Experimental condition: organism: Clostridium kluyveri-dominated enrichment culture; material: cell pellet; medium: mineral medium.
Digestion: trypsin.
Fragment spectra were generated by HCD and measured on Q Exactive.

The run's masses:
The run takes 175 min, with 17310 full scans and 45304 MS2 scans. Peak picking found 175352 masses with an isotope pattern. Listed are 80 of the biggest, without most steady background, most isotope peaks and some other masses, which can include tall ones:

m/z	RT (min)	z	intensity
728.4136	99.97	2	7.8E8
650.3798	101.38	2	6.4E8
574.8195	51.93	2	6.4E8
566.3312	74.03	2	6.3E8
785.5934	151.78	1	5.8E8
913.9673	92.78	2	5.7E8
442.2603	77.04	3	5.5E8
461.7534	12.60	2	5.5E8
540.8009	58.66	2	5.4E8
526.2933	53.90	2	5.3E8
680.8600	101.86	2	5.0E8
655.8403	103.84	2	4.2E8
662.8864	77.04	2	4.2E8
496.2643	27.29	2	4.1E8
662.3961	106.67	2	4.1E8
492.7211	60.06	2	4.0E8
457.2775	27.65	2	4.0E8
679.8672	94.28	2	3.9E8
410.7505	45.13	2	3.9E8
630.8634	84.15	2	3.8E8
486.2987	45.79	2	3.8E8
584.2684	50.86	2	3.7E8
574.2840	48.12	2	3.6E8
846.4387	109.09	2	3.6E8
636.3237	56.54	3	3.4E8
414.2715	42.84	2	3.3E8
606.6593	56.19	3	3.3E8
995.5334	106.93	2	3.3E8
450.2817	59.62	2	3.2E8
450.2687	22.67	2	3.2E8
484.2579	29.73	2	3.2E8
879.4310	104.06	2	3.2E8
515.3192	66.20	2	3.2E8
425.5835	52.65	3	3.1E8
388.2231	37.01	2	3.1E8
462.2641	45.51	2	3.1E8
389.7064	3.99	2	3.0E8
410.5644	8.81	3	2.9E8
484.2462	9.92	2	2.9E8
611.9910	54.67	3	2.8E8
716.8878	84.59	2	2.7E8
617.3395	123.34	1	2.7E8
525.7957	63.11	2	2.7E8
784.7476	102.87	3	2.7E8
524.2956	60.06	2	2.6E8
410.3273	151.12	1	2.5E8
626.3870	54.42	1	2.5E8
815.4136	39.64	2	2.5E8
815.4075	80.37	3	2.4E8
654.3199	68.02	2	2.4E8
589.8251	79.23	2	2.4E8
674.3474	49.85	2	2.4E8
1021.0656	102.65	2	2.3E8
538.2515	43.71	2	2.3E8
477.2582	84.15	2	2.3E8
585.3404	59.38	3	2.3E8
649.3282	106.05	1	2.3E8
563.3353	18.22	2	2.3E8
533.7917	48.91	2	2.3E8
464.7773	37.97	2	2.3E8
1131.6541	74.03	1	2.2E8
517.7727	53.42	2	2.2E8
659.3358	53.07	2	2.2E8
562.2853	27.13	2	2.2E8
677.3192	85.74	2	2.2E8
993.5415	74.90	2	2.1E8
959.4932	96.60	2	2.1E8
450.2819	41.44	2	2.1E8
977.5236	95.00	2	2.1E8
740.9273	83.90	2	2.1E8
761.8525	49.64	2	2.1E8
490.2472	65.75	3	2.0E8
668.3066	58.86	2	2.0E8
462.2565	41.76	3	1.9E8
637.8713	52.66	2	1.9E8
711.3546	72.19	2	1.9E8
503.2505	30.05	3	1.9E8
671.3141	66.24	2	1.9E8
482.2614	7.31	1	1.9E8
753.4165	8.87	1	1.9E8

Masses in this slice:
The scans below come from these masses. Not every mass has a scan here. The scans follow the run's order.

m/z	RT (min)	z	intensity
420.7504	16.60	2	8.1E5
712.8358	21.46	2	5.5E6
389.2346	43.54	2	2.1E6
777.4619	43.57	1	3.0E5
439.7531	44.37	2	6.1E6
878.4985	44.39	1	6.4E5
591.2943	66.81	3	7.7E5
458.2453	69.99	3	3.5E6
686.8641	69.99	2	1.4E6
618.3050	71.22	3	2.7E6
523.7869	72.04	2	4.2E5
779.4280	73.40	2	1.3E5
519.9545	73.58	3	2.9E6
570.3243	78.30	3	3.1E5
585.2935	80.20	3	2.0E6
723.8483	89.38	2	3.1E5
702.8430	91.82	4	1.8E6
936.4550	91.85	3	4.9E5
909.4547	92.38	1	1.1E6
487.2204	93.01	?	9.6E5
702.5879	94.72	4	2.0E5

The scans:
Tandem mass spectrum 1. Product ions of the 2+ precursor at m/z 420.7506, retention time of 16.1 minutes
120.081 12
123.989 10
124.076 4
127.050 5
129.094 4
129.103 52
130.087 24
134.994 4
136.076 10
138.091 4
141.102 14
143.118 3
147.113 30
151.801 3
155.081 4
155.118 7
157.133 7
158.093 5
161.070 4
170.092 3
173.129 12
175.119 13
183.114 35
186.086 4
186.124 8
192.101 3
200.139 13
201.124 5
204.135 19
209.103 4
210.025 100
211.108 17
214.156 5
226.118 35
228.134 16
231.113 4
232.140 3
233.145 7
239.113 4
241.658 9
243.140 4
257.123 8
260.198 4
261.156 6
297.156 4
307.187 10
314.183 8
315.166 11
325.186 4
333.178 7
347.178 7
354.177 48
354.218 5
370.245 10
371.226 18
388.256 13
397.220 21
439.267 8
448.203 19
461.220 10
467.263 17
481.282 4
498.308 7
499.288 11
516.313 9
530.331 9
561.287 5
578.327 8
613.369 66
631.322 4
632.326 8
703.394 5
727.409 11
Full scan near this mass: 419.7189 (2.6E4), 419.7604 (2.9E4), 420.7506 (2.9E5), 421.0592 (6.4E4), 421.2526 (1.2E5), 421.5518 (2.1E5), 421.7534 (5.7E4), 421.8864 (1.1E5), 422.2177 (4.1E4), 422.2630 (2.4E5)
Top hit: INPQQIK
Confidence in the match: high
Assigned peaks: 129.103 [y1-H2O], 130.087 [y1-NH3], 147.113 [y1], 200.139 [a2], 211.108 [b2-NH3], 228.134 [b2], 260.198 [y2], 307.187 [y5^2+], 325.186 [b3], 354.177 [int. PQQ], 370.245 [y3-H2O], 371.226 [y3-NH3], 388.256 [y3], 467.263 [int. PQQI], 499.288 [y4-NH3], 516.313 [y4], 613.369 [y5], 727.409 [y6]

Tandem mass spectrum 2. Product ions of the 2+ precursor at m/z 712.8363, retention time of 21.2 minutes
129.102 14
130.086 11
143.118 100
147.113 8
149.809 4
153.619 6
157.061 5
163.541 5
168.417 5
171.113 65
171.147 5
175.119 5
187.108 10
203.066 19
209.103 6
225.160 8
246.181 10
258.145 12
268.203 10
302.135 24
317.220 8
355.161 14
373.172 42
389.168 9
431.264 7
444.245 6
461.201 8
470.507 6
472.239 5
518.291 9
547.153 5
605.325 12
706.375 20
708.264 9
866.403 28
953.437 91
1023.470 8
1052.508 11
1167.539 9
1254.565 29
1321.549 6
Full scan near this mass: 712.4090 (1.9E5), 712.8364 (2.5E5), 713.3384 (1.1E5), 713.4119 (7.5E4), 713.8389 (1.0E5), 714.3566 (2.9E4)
Top hit: AVSDVSC(+57.02)TSSNAVK
Confidence in the match: high
Assigned peaks: 129.102 [y1-H2O], 130.086 [y1-NH3], 143.118 [a2], 147.113 [y1], 171.113 [b2], 187.108 [int. VS], 203.066 [int. SD], 246.181 [y2], 258.145 [b3], 302.135 [int. VSD], 317.220 [y3], 355.161 [b4-H2O], 373.172 [b4], 389.168 [int. SDVS], 431.264 [y4], 444.245 [a5], 472.239 [b5], 518.291 [y5], 605.325 [y6], 706.375 [y7], 866.403 [y8], 953.437 [y9], 1052.508 [y10], 1167.539 [y11], 1254.565 [y12]

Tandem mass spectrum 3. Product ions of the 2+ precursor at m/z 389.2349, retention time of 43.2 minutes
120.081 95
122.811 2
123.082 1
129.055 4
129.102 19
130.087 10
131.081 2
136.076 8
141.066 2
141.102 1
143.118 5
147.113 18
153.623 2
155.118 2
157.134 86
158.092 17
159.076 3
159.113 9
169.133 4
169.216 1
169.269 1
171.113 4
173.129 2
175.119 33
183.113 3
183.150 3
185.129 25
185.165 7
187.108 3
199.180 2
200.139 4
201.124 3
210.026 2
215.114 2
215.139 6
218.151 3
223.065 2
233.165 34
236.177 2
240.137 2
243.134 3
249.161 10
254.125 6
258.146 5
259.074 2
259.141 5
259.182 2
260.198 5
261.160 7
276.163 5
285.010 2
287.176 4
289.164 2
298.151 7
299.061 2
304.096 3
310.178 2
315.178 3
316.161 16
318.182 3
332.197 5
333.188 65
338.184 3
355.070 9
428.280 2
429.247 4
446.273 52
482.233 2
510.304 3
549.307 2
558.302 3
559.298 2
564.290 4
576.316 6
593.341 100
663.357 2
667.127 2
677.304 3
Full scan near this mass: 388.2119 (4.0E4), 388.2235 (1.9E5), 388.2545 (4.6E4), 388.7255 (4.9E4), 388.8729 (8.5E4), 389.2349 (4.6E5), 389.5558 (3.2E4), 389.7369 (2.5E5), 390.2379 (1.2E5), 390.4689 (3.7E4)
Top hit: ALFIGTR
Confidence in the match: fairly high
Assigned peaks: 120.081 [imm F], 131.081 [int. GT-CO], 141.066 [int. GT-H2O], 143.118 [int. IG-CO], 157.134 [a2], 158.092 [y1-NH3], 159.076 [int. GT], 171.113 [int. IG], 175.119 [y1], 185.129 [b2], 233.165 [int. LF-CO], 259.141 [y2-NH3], 261.160 [int. LF], 315.178 [y3-H2O], 316.161 [y3-NH3], 318.182 [int. FIG], 332.197 [b3], 333.188 [y3], 429.247 [y4-NH3], 446.273 [y4], 576.316 [y5-NH3], 593.341 [y5]

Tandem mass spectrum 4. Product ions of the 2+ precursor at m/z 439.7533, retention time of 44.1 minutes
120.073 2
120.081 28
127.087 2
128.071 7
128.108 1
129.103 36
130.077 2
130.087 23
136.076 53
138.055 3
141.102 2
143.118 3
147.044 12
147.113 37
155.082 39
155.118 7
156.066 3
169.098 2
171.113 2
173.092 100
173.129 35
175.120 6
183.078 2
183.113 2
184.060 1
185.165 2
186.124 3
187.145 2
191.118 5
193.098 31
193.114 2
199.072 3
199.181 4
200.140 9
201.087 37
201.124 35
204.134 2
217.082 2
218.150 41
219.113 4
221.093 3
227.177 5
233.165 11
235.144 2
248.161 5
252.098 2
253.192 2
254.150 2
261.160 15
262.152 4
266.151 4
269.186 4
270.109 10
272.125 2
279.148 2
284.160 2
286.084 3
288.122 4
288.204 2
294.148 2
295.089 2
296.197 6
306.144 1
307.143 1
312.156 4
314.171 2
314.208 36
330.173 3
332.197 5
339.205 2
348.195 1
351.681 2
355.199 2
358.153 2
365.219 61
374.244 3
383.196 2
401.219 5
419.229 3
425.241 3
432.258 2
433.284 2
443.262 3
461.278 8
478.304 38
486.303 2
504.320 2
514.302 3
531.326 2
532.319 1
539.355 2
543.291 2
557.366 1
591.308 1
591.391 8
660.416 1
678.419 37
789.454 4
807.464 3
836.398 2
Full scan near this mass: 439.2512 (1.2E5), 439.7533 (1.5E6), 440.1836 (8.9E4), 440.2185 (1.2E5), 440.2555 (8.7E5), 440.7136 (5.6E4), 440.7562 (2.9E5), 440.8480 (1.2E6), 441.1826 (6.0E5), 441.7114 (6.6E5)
Top hit: AESIIFAK
Confidence in the match: high
Assigned peaks: 120.081 [imm F], 129.103 [y1-H2O], 130.087 [y1-NH3], 147.113 [y1], 173.092 [a2], 183.078 [b2-H2O], 191.118 [int. FA-CO], 199.072 [int. ES-H2O], 199.181 [int. II-CO], 200.140 [y2-H2O], 201.087 [b2], 201.124 [y2-NH3], 217.082 [int. ES], 218.150 [y2], 219.113 [int. FA], 227.177 [int. II], 233.165 [int. IF-CO], 261.160 [int. IF], 270.109 [b3-H2O], 288.122 [b3], 296.197 [y5^2+], 314.208 [int. SII], 332.197 [int. IFA], 348.195 [y3-NH3], 365.219 [y3], 374.244 [int. IIF], 383.196 [b4-H2O], 461.278 [y4-NH3], 478.304 [y4], 591.391 [y5], 678.419 [y6], 789.454 [y7-H2O], 807.464 [y7]

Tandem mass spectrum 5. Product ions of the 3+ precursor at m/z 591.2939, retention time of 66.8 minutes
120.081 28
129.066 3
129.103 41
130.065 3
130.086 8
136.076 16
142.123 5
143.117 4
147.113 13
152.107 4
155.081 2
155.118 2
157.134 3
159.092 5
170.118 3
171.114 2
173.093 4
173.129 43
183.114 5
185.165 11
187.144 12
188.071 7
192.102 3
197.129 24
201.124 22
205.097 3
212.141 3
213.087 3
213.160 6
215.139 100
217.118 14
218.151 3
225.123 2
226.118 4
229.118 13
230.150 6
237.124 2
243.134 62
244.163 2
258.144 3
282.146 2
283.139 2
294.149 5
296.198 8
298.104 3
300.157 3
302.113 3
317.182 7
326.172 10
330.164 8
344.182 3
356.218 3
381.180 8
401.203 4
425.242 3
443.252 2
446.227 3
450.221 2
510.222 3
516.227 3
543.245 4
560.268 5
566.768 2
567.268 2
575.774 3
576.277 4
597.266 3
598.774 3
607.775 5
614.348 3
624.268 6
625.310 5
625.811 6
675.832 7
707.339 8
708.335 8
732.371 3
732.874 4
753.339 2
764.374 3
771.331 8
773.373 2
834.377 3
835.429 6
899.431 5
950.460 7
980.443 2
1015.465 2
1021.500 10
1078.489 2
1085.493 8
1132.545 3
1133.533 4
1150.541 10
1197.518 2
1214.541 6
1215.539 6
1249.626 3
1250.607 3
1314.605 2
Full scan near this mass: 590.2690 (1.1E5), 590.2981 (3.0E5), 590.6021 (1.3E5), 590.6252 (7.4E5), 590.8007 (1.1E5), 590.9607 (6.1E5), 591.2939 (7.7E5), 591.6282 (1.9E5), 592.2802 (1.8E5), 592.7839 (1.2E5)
Top hit: LEITVEADKFNESM(+15.99)K picked at isotope +2
Confidence in the match: high
Assigned peaks: 120.081 [imm F], 129.103 [y1-H2O], 130.086 [y1-NH3], 147.113 [y1], 215.139 [a2], 225.123 [b2-H2O], 230.150 [y2-CH4SO], 243.134 [b2], 282.146 [int. VEA-H2O], 294.149 [y2], 300.157 [int. VEA], 317.182 [y3-CH4SO], 326.172 [int. EIT-H2O], 330.164 [int. TVE], 344.182 [int. EIT], 356.218 [b3], 381.180 [y3], 401.203 [int. TVEA], 443.252 [int. EITV], 446.227 [y4-CH4SO], 450.221 [y7^2+], 510.222 [y4], 543.245 [y9^2+], 560.268 [y5-CH4SO], 575.774 [y10-CH4SO^2+], 576.277 [y10-CH4SO^2+ iso1], 598.774 [y10-H2O^2+], 607.775 [y10^2+], 624.268 [y5], 707.339 [y6-CH4SO], 732.371 [y13-CH4SO^2+], 732.874 [y13-CH4SO^2+ iso1], 764.374 [y13^2+], 771.331 [y6], 835.429 [y7-CH4SO], 899.431 [y7], 950.460 [y8-CH4SO], 1021.500 [y9-CH4SO], 1085.493 [y9], 1150.541 [y10-CH4SO], 1197.518 [y10-NH3], 1214.541 [y10], 1215.539 [y10 iso1]

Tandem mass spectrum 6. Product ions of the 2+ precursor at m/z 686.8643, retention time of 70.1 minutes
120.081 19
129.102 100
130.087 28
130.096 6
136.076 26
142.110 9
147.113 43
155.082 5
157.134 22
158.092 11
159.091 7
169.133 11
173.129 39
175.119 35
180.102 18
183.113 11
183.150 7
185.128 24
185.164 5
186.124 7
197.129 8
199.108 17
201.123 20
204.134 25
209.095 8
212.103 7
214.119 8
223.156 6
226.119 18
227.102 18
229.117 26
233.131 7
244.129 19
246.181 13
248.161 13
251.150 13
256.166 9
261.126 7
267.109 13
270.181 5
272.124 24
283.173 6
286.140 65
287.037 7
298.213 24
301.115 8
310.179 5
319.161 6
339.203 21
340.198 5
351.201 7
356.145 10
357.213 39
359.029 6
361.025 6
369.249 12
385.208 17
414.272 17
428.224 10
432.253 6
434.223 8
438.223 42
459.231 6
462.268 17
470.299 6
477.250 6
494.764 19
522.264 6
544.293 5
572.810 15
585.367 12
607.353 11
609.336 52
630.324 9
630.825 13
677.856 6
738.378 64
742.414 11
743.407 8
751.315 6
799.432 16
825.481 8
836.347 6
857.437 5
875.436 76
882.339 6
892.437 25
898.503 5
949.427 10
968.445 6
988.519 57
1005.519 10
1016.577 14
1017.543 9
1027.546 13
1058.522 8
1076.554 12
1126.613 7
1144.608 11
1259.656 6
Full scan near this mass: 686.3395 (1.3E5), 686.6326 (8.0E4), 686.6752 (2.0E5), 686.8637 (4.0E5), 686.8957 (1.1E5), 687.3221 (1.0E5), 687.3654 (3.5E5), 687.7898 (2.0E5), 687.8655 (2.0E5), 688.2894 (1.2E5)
Top hit: IDGVLHEFSTVR
Confidence in the match: high
Assigned peaks: 120.081 [imm F], 158.092 [y1-NH3], 175.119 [y1], 201.123 [a2], 229.117 [b2], 270.181 [int. GVL], 272.124 [int. DGV], 286.140 [b3], 357.213 [a4], 385.208 [b4], 438.223 [y7^2+], 462.268 [y4], 494.764 [y8^2+], 544.293 [y9^2+], 572.810 [y10^2+], 609.336 [y5], 630.324 [y11^2+], 630.825 [y11^2+ iso1], 677.856 [precursor-H2O^2+], 738.378 [y6], 857.437 [y7-H2O], 875.436 [y7], 988.519 [y8], 1126.613 [y10-H2O], 1144.608 [y10]

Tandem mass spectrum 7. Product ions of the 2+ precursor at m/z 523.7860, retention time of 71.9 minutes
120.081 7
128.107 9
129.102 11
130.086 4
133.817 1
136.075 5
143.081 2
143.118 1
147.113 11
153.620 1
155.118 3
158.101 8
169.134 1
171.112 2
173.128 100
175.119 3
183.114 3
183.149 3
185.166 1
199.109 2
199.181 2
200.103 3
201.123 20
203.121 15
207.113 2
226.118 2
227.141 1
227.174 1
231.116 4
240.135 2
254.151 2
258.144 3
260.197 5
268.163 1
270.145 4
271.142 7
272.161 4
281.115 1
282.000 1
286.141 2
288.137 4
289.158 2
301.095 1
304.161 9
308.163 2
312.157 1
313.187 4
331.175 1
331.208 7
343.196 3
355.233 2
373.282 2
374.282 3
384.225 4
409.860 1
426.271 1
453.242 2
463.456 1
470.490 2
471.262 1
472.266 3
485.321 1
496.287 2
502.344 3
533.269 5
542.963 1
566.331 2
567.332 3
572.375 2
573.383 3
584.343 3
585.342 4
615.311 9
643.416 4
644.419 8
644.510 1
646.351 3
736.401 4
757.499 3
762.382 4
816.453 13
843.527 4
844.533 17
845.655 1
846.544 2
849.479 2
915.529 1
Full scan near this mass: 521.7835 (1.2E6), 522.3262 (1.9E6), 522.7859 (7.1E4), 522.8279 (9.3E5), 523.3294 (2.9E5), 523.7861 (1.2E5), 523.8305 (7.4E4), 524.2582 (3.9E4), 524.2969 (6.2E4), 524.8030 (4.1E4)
Top hit: MVGLLSDVGR
Confidence in the match: fairly high
Assigned peaks: 175.119 [y1], 203.121 [a2], 231.116 [b2], 288.137 [b3], 331.208 [y3], 533.269 [y5], 646.351 [y6], 816.453 [y8], 915.529 [y9]

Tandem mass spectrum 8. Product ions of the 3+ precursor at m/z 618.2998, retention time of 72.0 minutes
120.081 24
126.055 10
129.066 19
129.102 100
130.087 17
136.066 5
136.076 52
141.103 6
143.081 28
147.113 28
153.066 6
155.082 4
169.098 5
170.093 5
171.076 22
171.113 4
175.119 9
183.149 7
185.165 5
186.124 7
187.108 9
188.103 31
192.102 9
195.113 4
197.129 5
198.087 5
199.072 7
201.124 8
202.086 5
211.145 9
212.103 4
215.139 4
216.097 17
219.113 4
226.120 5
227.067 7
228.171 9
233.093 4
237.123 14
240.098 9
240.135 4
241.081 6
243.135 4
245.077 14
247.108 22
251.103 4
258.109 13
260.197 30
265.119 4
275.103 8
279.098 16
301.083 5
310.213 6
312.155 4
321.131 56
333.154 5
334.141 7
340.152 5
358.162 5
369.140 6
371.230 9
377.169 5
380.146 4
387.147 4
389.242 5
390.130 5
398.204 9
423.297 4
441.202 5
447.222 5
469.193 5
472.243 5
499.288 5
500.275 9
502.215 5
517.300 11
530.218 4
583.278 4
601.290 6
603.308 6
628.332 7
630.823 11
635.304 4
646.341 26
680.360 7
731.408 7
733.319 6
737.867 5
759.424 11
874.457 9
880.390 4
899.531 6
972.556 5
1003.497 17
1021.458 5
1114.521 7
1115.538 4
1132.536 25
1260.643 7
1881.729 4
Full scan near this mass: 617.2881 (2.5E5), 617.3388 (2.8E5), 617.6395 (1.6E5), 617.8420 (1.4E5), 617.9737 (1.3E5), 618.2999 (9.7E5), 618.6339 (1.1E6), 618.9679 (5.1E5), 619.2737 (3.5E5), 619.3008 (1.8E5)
Top hit: NTYDVKEEDIEQELK
Confidence in the match: high
Assigned peaks: 129.102 [y1-H2O], 130.087 [y1-NH3], 136.076 [imm Y], 147.113 [y1], 188.103 [a2], 198.087 [b2-H2O], 199.072 [b2-NH3], 216.097 [b2], 260.197 [y2], 340.152 [int. EDI-H2O], 358.162 [int. EDI], 371.230 [y3-H2O], 380.146 [int. TYD], 389.242 [y3], 472.243 [int. DVKE], 499.288 [y4-H2O], 500.275 [y4-NH3], 502.215 [int. KEED], 517.300 [y4], 628.332 [y5-H2O], 630.823 [y10^2+], 646.341 [y5], 680.360 [y11^2+], 737.867 [y12^2+], 759.424 [y6], 874.457 [y7], 1003.497 [y8], 1114.521 [y9-H2O], 1132.536 [y9], 1260.643 [y10]

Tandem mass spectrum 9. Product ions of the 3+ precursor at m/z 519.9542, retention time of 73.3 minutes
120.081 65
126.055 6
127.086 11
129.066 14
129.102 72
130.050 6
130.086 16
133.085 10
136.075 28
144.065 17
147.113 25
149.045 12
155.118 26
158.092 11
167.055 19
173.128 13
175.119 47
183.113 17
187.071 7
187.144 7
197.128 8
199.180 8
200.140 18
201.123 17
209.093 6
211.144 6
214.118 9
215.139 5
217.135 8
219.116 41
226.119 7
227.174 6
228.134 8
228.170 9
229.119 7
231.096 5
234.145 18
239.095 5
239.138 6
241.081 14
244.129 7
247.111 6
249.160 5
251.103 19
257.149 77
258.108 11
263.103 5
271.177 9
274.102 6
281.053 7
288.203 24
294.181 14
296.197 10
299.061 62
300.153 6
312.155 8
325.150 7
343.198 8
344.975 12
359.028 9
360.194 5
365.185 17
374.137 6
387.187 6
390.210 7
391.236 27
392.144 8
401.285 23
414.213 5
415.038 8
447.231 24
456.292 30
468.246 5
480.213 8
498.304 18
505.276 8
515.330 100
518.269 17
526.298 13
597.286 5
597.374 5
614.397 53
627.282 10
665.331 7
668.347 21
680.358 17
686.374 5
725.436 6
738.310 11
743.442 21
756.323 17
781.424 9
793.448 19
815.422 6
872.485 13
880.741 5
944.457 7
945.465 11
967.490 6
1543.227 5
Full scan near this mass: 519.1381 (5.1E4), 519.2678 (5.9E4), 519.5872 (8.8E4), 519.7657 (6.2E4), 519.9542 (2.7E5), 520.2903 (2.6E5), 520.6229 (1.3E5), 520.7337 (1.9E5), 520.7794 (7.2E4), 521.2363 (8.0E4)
Top hit: VKDLTEEEVNLLR
Confidence in the match: high
Assigned peaks: 158.092 [y1-NH3], 175.119 [y1], 211.144 [b2-NH3], 228.170 [b2], 271.177 [y2-NH3], 288.203 [y2], 343.198 [b3], 401.285 [y3], 498.304 [y4-NH3], 515.330 [y4], 597.374 [y5-NH3], 614.397 [y5], 686.374 [b6], 725.436 [y6-H2O], 743.442 [y6], 815.422 [b7], 872.485 [y7], 944.457 [b8]

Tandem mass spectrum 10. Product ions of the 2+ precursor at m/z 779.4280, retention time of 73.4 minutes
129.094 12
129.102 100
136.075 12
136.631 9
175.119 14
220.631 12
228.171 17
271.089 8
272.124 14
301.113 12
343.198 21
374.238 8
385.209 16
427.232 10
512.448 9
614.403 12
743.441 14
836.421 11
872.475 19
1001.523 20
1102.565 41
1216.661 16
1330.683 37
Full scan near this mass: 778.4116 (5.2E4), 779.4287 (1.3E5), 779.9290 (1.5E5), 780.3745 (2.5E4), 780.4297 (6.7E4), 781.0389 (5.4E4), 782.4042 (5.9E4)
The same neutral mass as scan 9, in a different charge state and at about the same time. The peaks in common include that scan's b2, b3, y1, y5, y6 and y7.
Top hit: VKDLTEEEVNLLR
Confidence in the match: high
Assigned peaks: 175.119 [y1], 228.171 [b2], 343.198 [b3], 614.403 [y5], 743.441 [y6], 872.475 [y7], 1001.523 [y8], 1102.565 [y9], 1330.683 [y11]

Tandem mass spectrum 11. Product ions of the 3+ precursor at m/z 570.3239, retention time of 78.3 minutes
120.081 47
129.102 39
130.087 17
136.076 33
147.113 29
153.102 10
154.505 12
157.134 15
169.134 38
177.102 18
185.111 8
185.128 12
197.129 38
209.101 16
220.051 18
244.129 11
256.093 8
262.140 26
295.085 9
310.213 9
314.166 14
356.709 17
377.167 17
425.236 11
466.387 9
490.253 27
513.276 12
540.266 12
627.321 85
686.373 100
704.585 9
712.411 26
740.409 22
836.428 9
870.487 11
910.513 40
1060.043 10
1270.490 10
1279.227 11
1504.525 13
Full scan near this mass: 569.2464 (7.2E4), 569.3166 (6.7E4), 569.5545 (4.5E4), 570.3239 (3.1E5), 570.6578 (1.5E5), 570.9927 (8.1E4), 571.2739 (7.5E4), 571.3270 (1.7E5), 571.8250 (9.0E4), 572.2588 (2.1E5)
Top hit: IRENNIVAIPVIDDK
Confidence in the match: high
Assigned peaks: 129.102 [y1-H2O], 130.087 [y1-NH3], 147.113 [y1], 157.134 [int. AI-CO], 169.134 [int. PV-CO], 185.128 [int. AI], 197.129 [int. PV], 244.129 [y2-H2O], 262.140 [y2], 310.213 [int. IPV], 314.166 [b5^2+], 377.167 [y3], 425.236 [int. PVID], 490.253 [y4], 513.276 [b4], 540.266 [int. PVIDD], 627.321 [b5], 686.373 [y6], 712.411 [a6], 740.409 [b6], 870.487 [y8], 910.513 [b8]

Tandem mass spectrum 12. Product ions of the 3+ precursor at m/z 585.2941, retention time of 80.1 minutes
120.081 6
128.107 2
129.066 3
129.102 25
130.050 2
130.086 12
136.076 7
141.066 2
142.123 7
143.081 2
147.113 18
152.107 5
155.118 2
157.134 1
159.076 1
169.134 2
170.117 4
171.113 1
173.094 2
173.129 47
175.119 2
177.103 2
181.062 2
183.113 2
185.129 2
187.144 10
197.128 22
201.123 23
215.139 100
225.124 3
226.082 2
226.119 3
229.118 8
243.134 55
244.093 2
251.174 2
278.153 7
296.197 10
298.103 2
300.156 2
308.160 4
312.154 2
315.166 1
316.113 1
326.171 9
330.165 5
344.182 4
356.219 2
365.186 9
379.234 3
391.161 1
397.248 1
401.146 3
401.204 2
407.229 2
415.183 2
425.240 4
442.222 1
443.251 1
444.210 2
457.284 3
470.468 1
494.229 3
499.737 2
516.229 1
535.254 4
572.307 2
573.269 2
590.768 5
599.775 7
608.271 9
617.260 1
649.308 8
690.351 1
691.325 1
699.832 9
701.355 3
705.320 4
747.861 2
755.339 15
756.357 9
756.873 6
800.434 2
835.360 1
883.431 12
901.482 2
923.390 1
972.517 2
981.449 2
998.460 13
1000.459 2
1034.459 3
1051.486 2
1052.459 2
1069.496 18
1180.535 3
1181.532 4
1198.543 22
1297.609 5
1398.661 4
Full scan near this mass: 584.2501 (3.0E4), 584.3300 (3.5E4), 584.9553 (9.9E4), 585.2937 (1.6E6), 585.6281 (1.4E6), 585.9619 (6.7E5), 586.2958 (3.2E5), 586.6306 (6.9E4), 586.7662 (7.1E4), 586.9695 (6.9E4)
Top hit: LEITVEADKFNESMK
Confidence in the match: high
Assigned peaks: 120.081 [imm F], 129.102 [y1-H2O], 130.086 [y1-NH3], 147.113 [y1], 173.129 [int. TV-CO], 183.113 [int. TV-H2O], 201.123 [int. TV], 215.139 [a2], 225.124 [b2-H2O], 226.082 [int. NE-H2O], 229.118 [int. VE], 243.134 [b2], 244.093 [int. NE], 278.153 [y2], 298.103 [int. EAD-H2O], 300.156 [int. VEA], 312.154 [int. TVE-H2O], 315.166 [int. ADK], 316.113 [int. EAD], 326.171 [int. EIT-H2O], 330.165 [int. TVE], 344.182 [int. EIT], 356.219 [b3], 365.186 [y3], 391.161 [int. FNE], 401.204 [int. TVEA], 415.183 [int. VEAD], 442.222 [y7^2+], 443.251 [int. EITV], 444.210 [int. EADK], 494.229 [y4], 499.737 [y8^2+], 535.254 [y9^2+], 590.768 [y10-H2O^2+], 599.775 [y10^2+], 608.271 [y5], 649.308 [y11^2+], 691.325 [y12-NH3^2+], 699.832 [y12^2+], 747.861 [y13-NH3^2+], 755.339 [y6], 883.431 [y7], 998.460 [y8], 1051.486 [y9-H2O], 1069.496 [y9], 1180.535 [y10-H2O], 1198.543 [y10], 1297.609 [y11], 1398.661 [y12]

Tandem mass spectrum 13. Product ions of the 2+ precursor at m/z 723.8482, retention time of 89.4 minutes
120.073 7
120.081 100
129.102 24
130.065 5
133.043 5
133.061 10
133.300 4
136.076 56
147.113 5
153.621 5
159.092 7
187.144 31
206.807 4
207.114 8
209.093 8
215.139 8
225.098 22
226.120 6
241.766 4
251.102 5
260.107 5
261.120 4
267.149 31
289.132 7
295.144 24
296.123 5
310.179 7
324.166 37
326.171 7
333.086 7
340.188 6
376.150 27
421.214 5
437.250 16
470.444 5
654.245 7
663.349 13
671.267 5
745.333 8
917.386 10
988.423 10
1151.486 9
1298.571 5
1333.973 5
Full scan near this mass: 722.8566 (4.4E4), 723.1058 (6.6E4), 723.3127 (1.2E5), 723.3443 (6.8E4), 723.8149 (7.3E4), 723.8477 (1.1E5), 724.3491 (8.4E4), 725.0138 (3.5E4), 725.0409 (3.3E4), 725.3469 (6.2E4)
Top hit: SHVLPELPYDYN
Confidence in the match: high
Assigned peaks: 133.061 [y1], 136.076 [imm Y], 225.098 [b2], 296.123 [y2], 324.166 [b3], 340.188 [int. LPE], 376.150 [int. PYD], 437.250 [b4], 654.245 [y5-NH3], 663.349 [b6], 671.267 [y5]

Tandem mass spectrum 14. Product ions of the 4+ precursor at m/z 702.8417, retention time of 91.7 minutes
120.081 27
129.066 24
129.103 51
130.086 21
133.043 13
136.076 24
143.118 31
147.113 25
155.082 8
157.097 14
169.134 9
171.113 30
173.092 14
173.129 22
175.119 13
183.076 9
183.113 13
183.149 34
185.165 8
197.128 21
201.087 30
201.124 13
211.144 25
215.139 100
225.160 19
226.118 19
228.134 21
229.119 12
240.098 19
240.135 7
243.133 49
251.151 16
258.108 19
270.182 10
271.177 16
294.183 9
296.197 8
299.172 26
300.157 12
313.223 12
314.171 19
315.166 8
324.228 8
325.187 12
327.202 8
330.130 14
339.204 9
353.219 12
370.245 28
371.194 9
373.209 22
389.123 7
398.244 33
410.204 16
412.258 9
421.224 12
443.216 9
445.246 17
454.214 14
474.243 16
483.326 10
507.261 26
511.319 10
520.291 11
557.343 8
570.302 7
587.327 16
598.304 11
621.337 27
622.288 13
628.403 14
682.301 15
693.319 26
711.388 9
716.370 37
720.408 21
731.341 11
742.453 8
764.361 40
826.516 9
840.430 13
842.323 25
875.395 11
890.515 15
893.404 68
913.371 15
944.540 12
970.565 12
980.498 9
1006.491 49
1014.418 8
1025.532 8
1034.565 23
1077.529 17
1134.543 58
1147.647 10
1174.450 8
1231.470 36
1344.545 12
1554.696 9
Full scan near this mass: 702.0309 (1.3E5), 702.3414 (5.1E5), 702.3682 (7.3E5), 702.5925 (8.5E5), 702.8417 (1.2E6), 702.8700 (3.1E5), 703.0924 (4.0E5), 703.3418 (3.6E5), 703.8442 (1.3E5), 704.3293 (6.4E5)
Top hit: IEAEIFHIGNKPIIGC(+57.02)TAC(+57.02)NNC(+57.02)FK picked at isotope +2
Confidence in the match: fairly high
Competing matches: IEAEIFHIGN(+0.98)KPIIGC(+57.02)TAC(+57.02)NNC(+57.02)FK picked at isotope +1 (very low)
Assigned peaks (first sequence): 120.081 [imm F], 129.103 [y1-H2O], 130.086 [y1-NH3], 133.043 [imm C(cam)], 147.113 [y1], 215.139 [a2], 243.133 [b2], 294.183 [y2], 314.171 [b3], 324.228 [int. PII], 330.130 [int. EAE], 389.123 [int. C(+57.02)NN], 443.216 [b4], 454.214 [y3], 682.301 [y5], 840.430 [b7], 842.323 [y6], 913.371 [y7], 1014.418 [y8], 1174.450 [y9], 1231.470 [y10], 1344.545 [y11], 1554.696 [y13]

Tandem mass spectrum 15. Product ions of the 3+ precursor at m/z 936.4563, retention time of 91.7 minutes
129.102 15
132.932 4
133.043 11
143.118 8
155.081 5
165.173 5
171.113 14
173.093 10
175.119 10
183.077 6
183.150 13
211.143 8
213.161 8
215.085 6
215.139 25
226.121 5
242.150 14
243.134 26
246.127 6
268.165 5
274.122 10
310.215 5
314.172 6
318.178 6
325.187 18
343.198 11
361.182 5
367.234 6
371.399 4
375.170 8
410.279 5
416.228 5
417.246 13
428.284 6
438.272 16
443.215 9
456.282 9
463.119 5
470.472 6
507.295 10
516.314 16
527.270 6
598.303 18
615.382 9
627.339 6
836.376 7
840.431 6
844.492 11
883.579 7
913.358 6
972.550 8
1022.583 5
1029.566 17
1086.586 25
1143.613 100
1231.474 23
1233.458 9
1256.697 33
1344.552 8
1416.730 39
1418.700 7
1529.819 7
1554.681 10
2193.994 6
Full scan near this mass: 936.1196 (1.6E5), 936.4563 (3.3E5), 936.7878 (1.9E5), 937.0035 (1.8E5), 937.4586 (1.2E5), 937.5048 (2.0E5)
Top hit: IEAEIFHIGNKPIIGC(+57.02)TAC(+57.02)NNC(+57.02)FK picked at isotope +1
Confidence in the match: fairly high
Assigned peaks: 129.102 [y1-H2O], 133.043 [imm C(cam)], 215.139 [a2], 243.134 [b2], 314.172 [b3], 443.215 [b4], 840.431 [b7], 913.358 [y7], 1231.474 [y10], 1344.552 [y11], 1554.681 [y13]

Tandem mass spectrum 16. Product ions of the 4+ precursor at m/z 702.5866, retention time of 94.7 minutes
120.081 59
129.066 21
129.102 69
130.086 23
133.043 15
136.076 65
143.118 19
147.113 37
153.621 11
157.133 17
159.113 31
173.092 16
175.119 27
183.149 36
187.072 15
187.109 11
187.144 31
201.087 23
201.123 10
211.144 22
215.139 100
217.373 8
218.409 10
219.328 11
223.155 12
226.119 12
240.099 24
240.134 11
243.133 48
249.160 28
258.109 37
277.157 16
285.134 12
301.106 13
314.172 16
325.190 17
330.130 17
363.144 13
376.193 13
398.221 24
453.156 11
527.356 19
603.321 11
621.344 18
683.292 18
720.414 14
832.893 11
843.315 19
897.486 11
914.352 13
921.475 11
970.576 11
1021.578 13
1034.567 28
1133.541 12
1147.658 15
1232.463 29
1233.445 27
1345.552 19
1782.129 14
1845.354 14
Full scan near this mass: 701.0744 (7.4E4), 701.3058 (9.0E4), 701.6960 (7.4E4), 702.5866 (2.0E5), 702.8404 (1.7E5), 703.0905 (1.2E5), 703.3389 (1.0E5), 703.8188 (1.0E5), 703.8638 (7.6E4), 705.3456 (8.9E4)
Top hit: IEAEIFHIGNKPIIGC(+57.02)TAC(+57.02)N(+0.98)NC(+57.02)FK
Confidence in the match: low
Competing matches: IEAEIFHIGNKPIIGC(+57.02)TAC(+57.02)NN(+0.98)C(+57.02)FK (low)
Assigned peaks (first sequence): 120.081 [imm F], 129.102 [y1-H2O], 130.086 [y1-NH3], 133.043 [imm C(cam)], 147.113 [y1], 215.139 [a2], 243.133 [b2], 277.157 [y2-NH3], 314.172 [b3], 330.130 [int. EAE], 398.221 [int. IFH], 683.292 [y5], 843.315 [y6], 914.352 [y7], 1232.463 [y10], 1345.552 [y11]

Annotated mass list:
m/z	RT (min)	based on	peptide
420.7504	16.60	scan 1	INPQQIK
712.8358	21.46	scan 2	AVSDVSC(+57.02)TSSNAVK
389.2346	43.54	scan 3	ALFIGTR
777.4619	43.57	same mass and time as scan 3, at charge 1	ALFIGTR
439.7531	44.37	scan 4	AESIIFAK
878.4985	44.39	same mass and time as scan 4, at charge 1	AESIIFAK
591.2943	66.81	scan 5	LEITVEADKFNESM(+15.99)K picked at isotope +2
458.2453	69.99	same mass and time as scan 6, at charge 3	IDGVLHEFSTVR
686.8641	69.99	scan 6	IDGVLHEFSTVR
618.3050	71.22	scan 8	NTYDVKEEDIEQELK
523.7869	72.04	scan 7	MVGLLSDVGR
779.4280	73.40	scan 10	VKDLTEEEVNLLR
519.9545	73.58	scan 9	VKDLTEEEVNLLR
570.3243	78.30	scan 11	IRENNIVAIPVIDDK
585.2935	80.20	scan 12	LEITVEADKFNESMK
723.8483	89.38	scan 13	SHVLPELPYDYN
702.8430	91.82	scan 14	IEAEIFHIGNKPIIGC(+57.02)TAC(+57.02)NNC(+57.02)FK picked at isotope +2
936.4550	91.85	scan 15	IEAEIFHIGNKPIIGC(+57.02)TAC(+57.02)NNC(+57.02)FK picked at isotope +1
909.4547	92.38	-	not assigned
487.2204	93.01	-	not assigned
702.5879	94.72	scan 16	IEAEIFHIGNKPIIGC(+57.02)TAC(+57.02)N(+0.98)NC(+57.02)FK (site uncertain)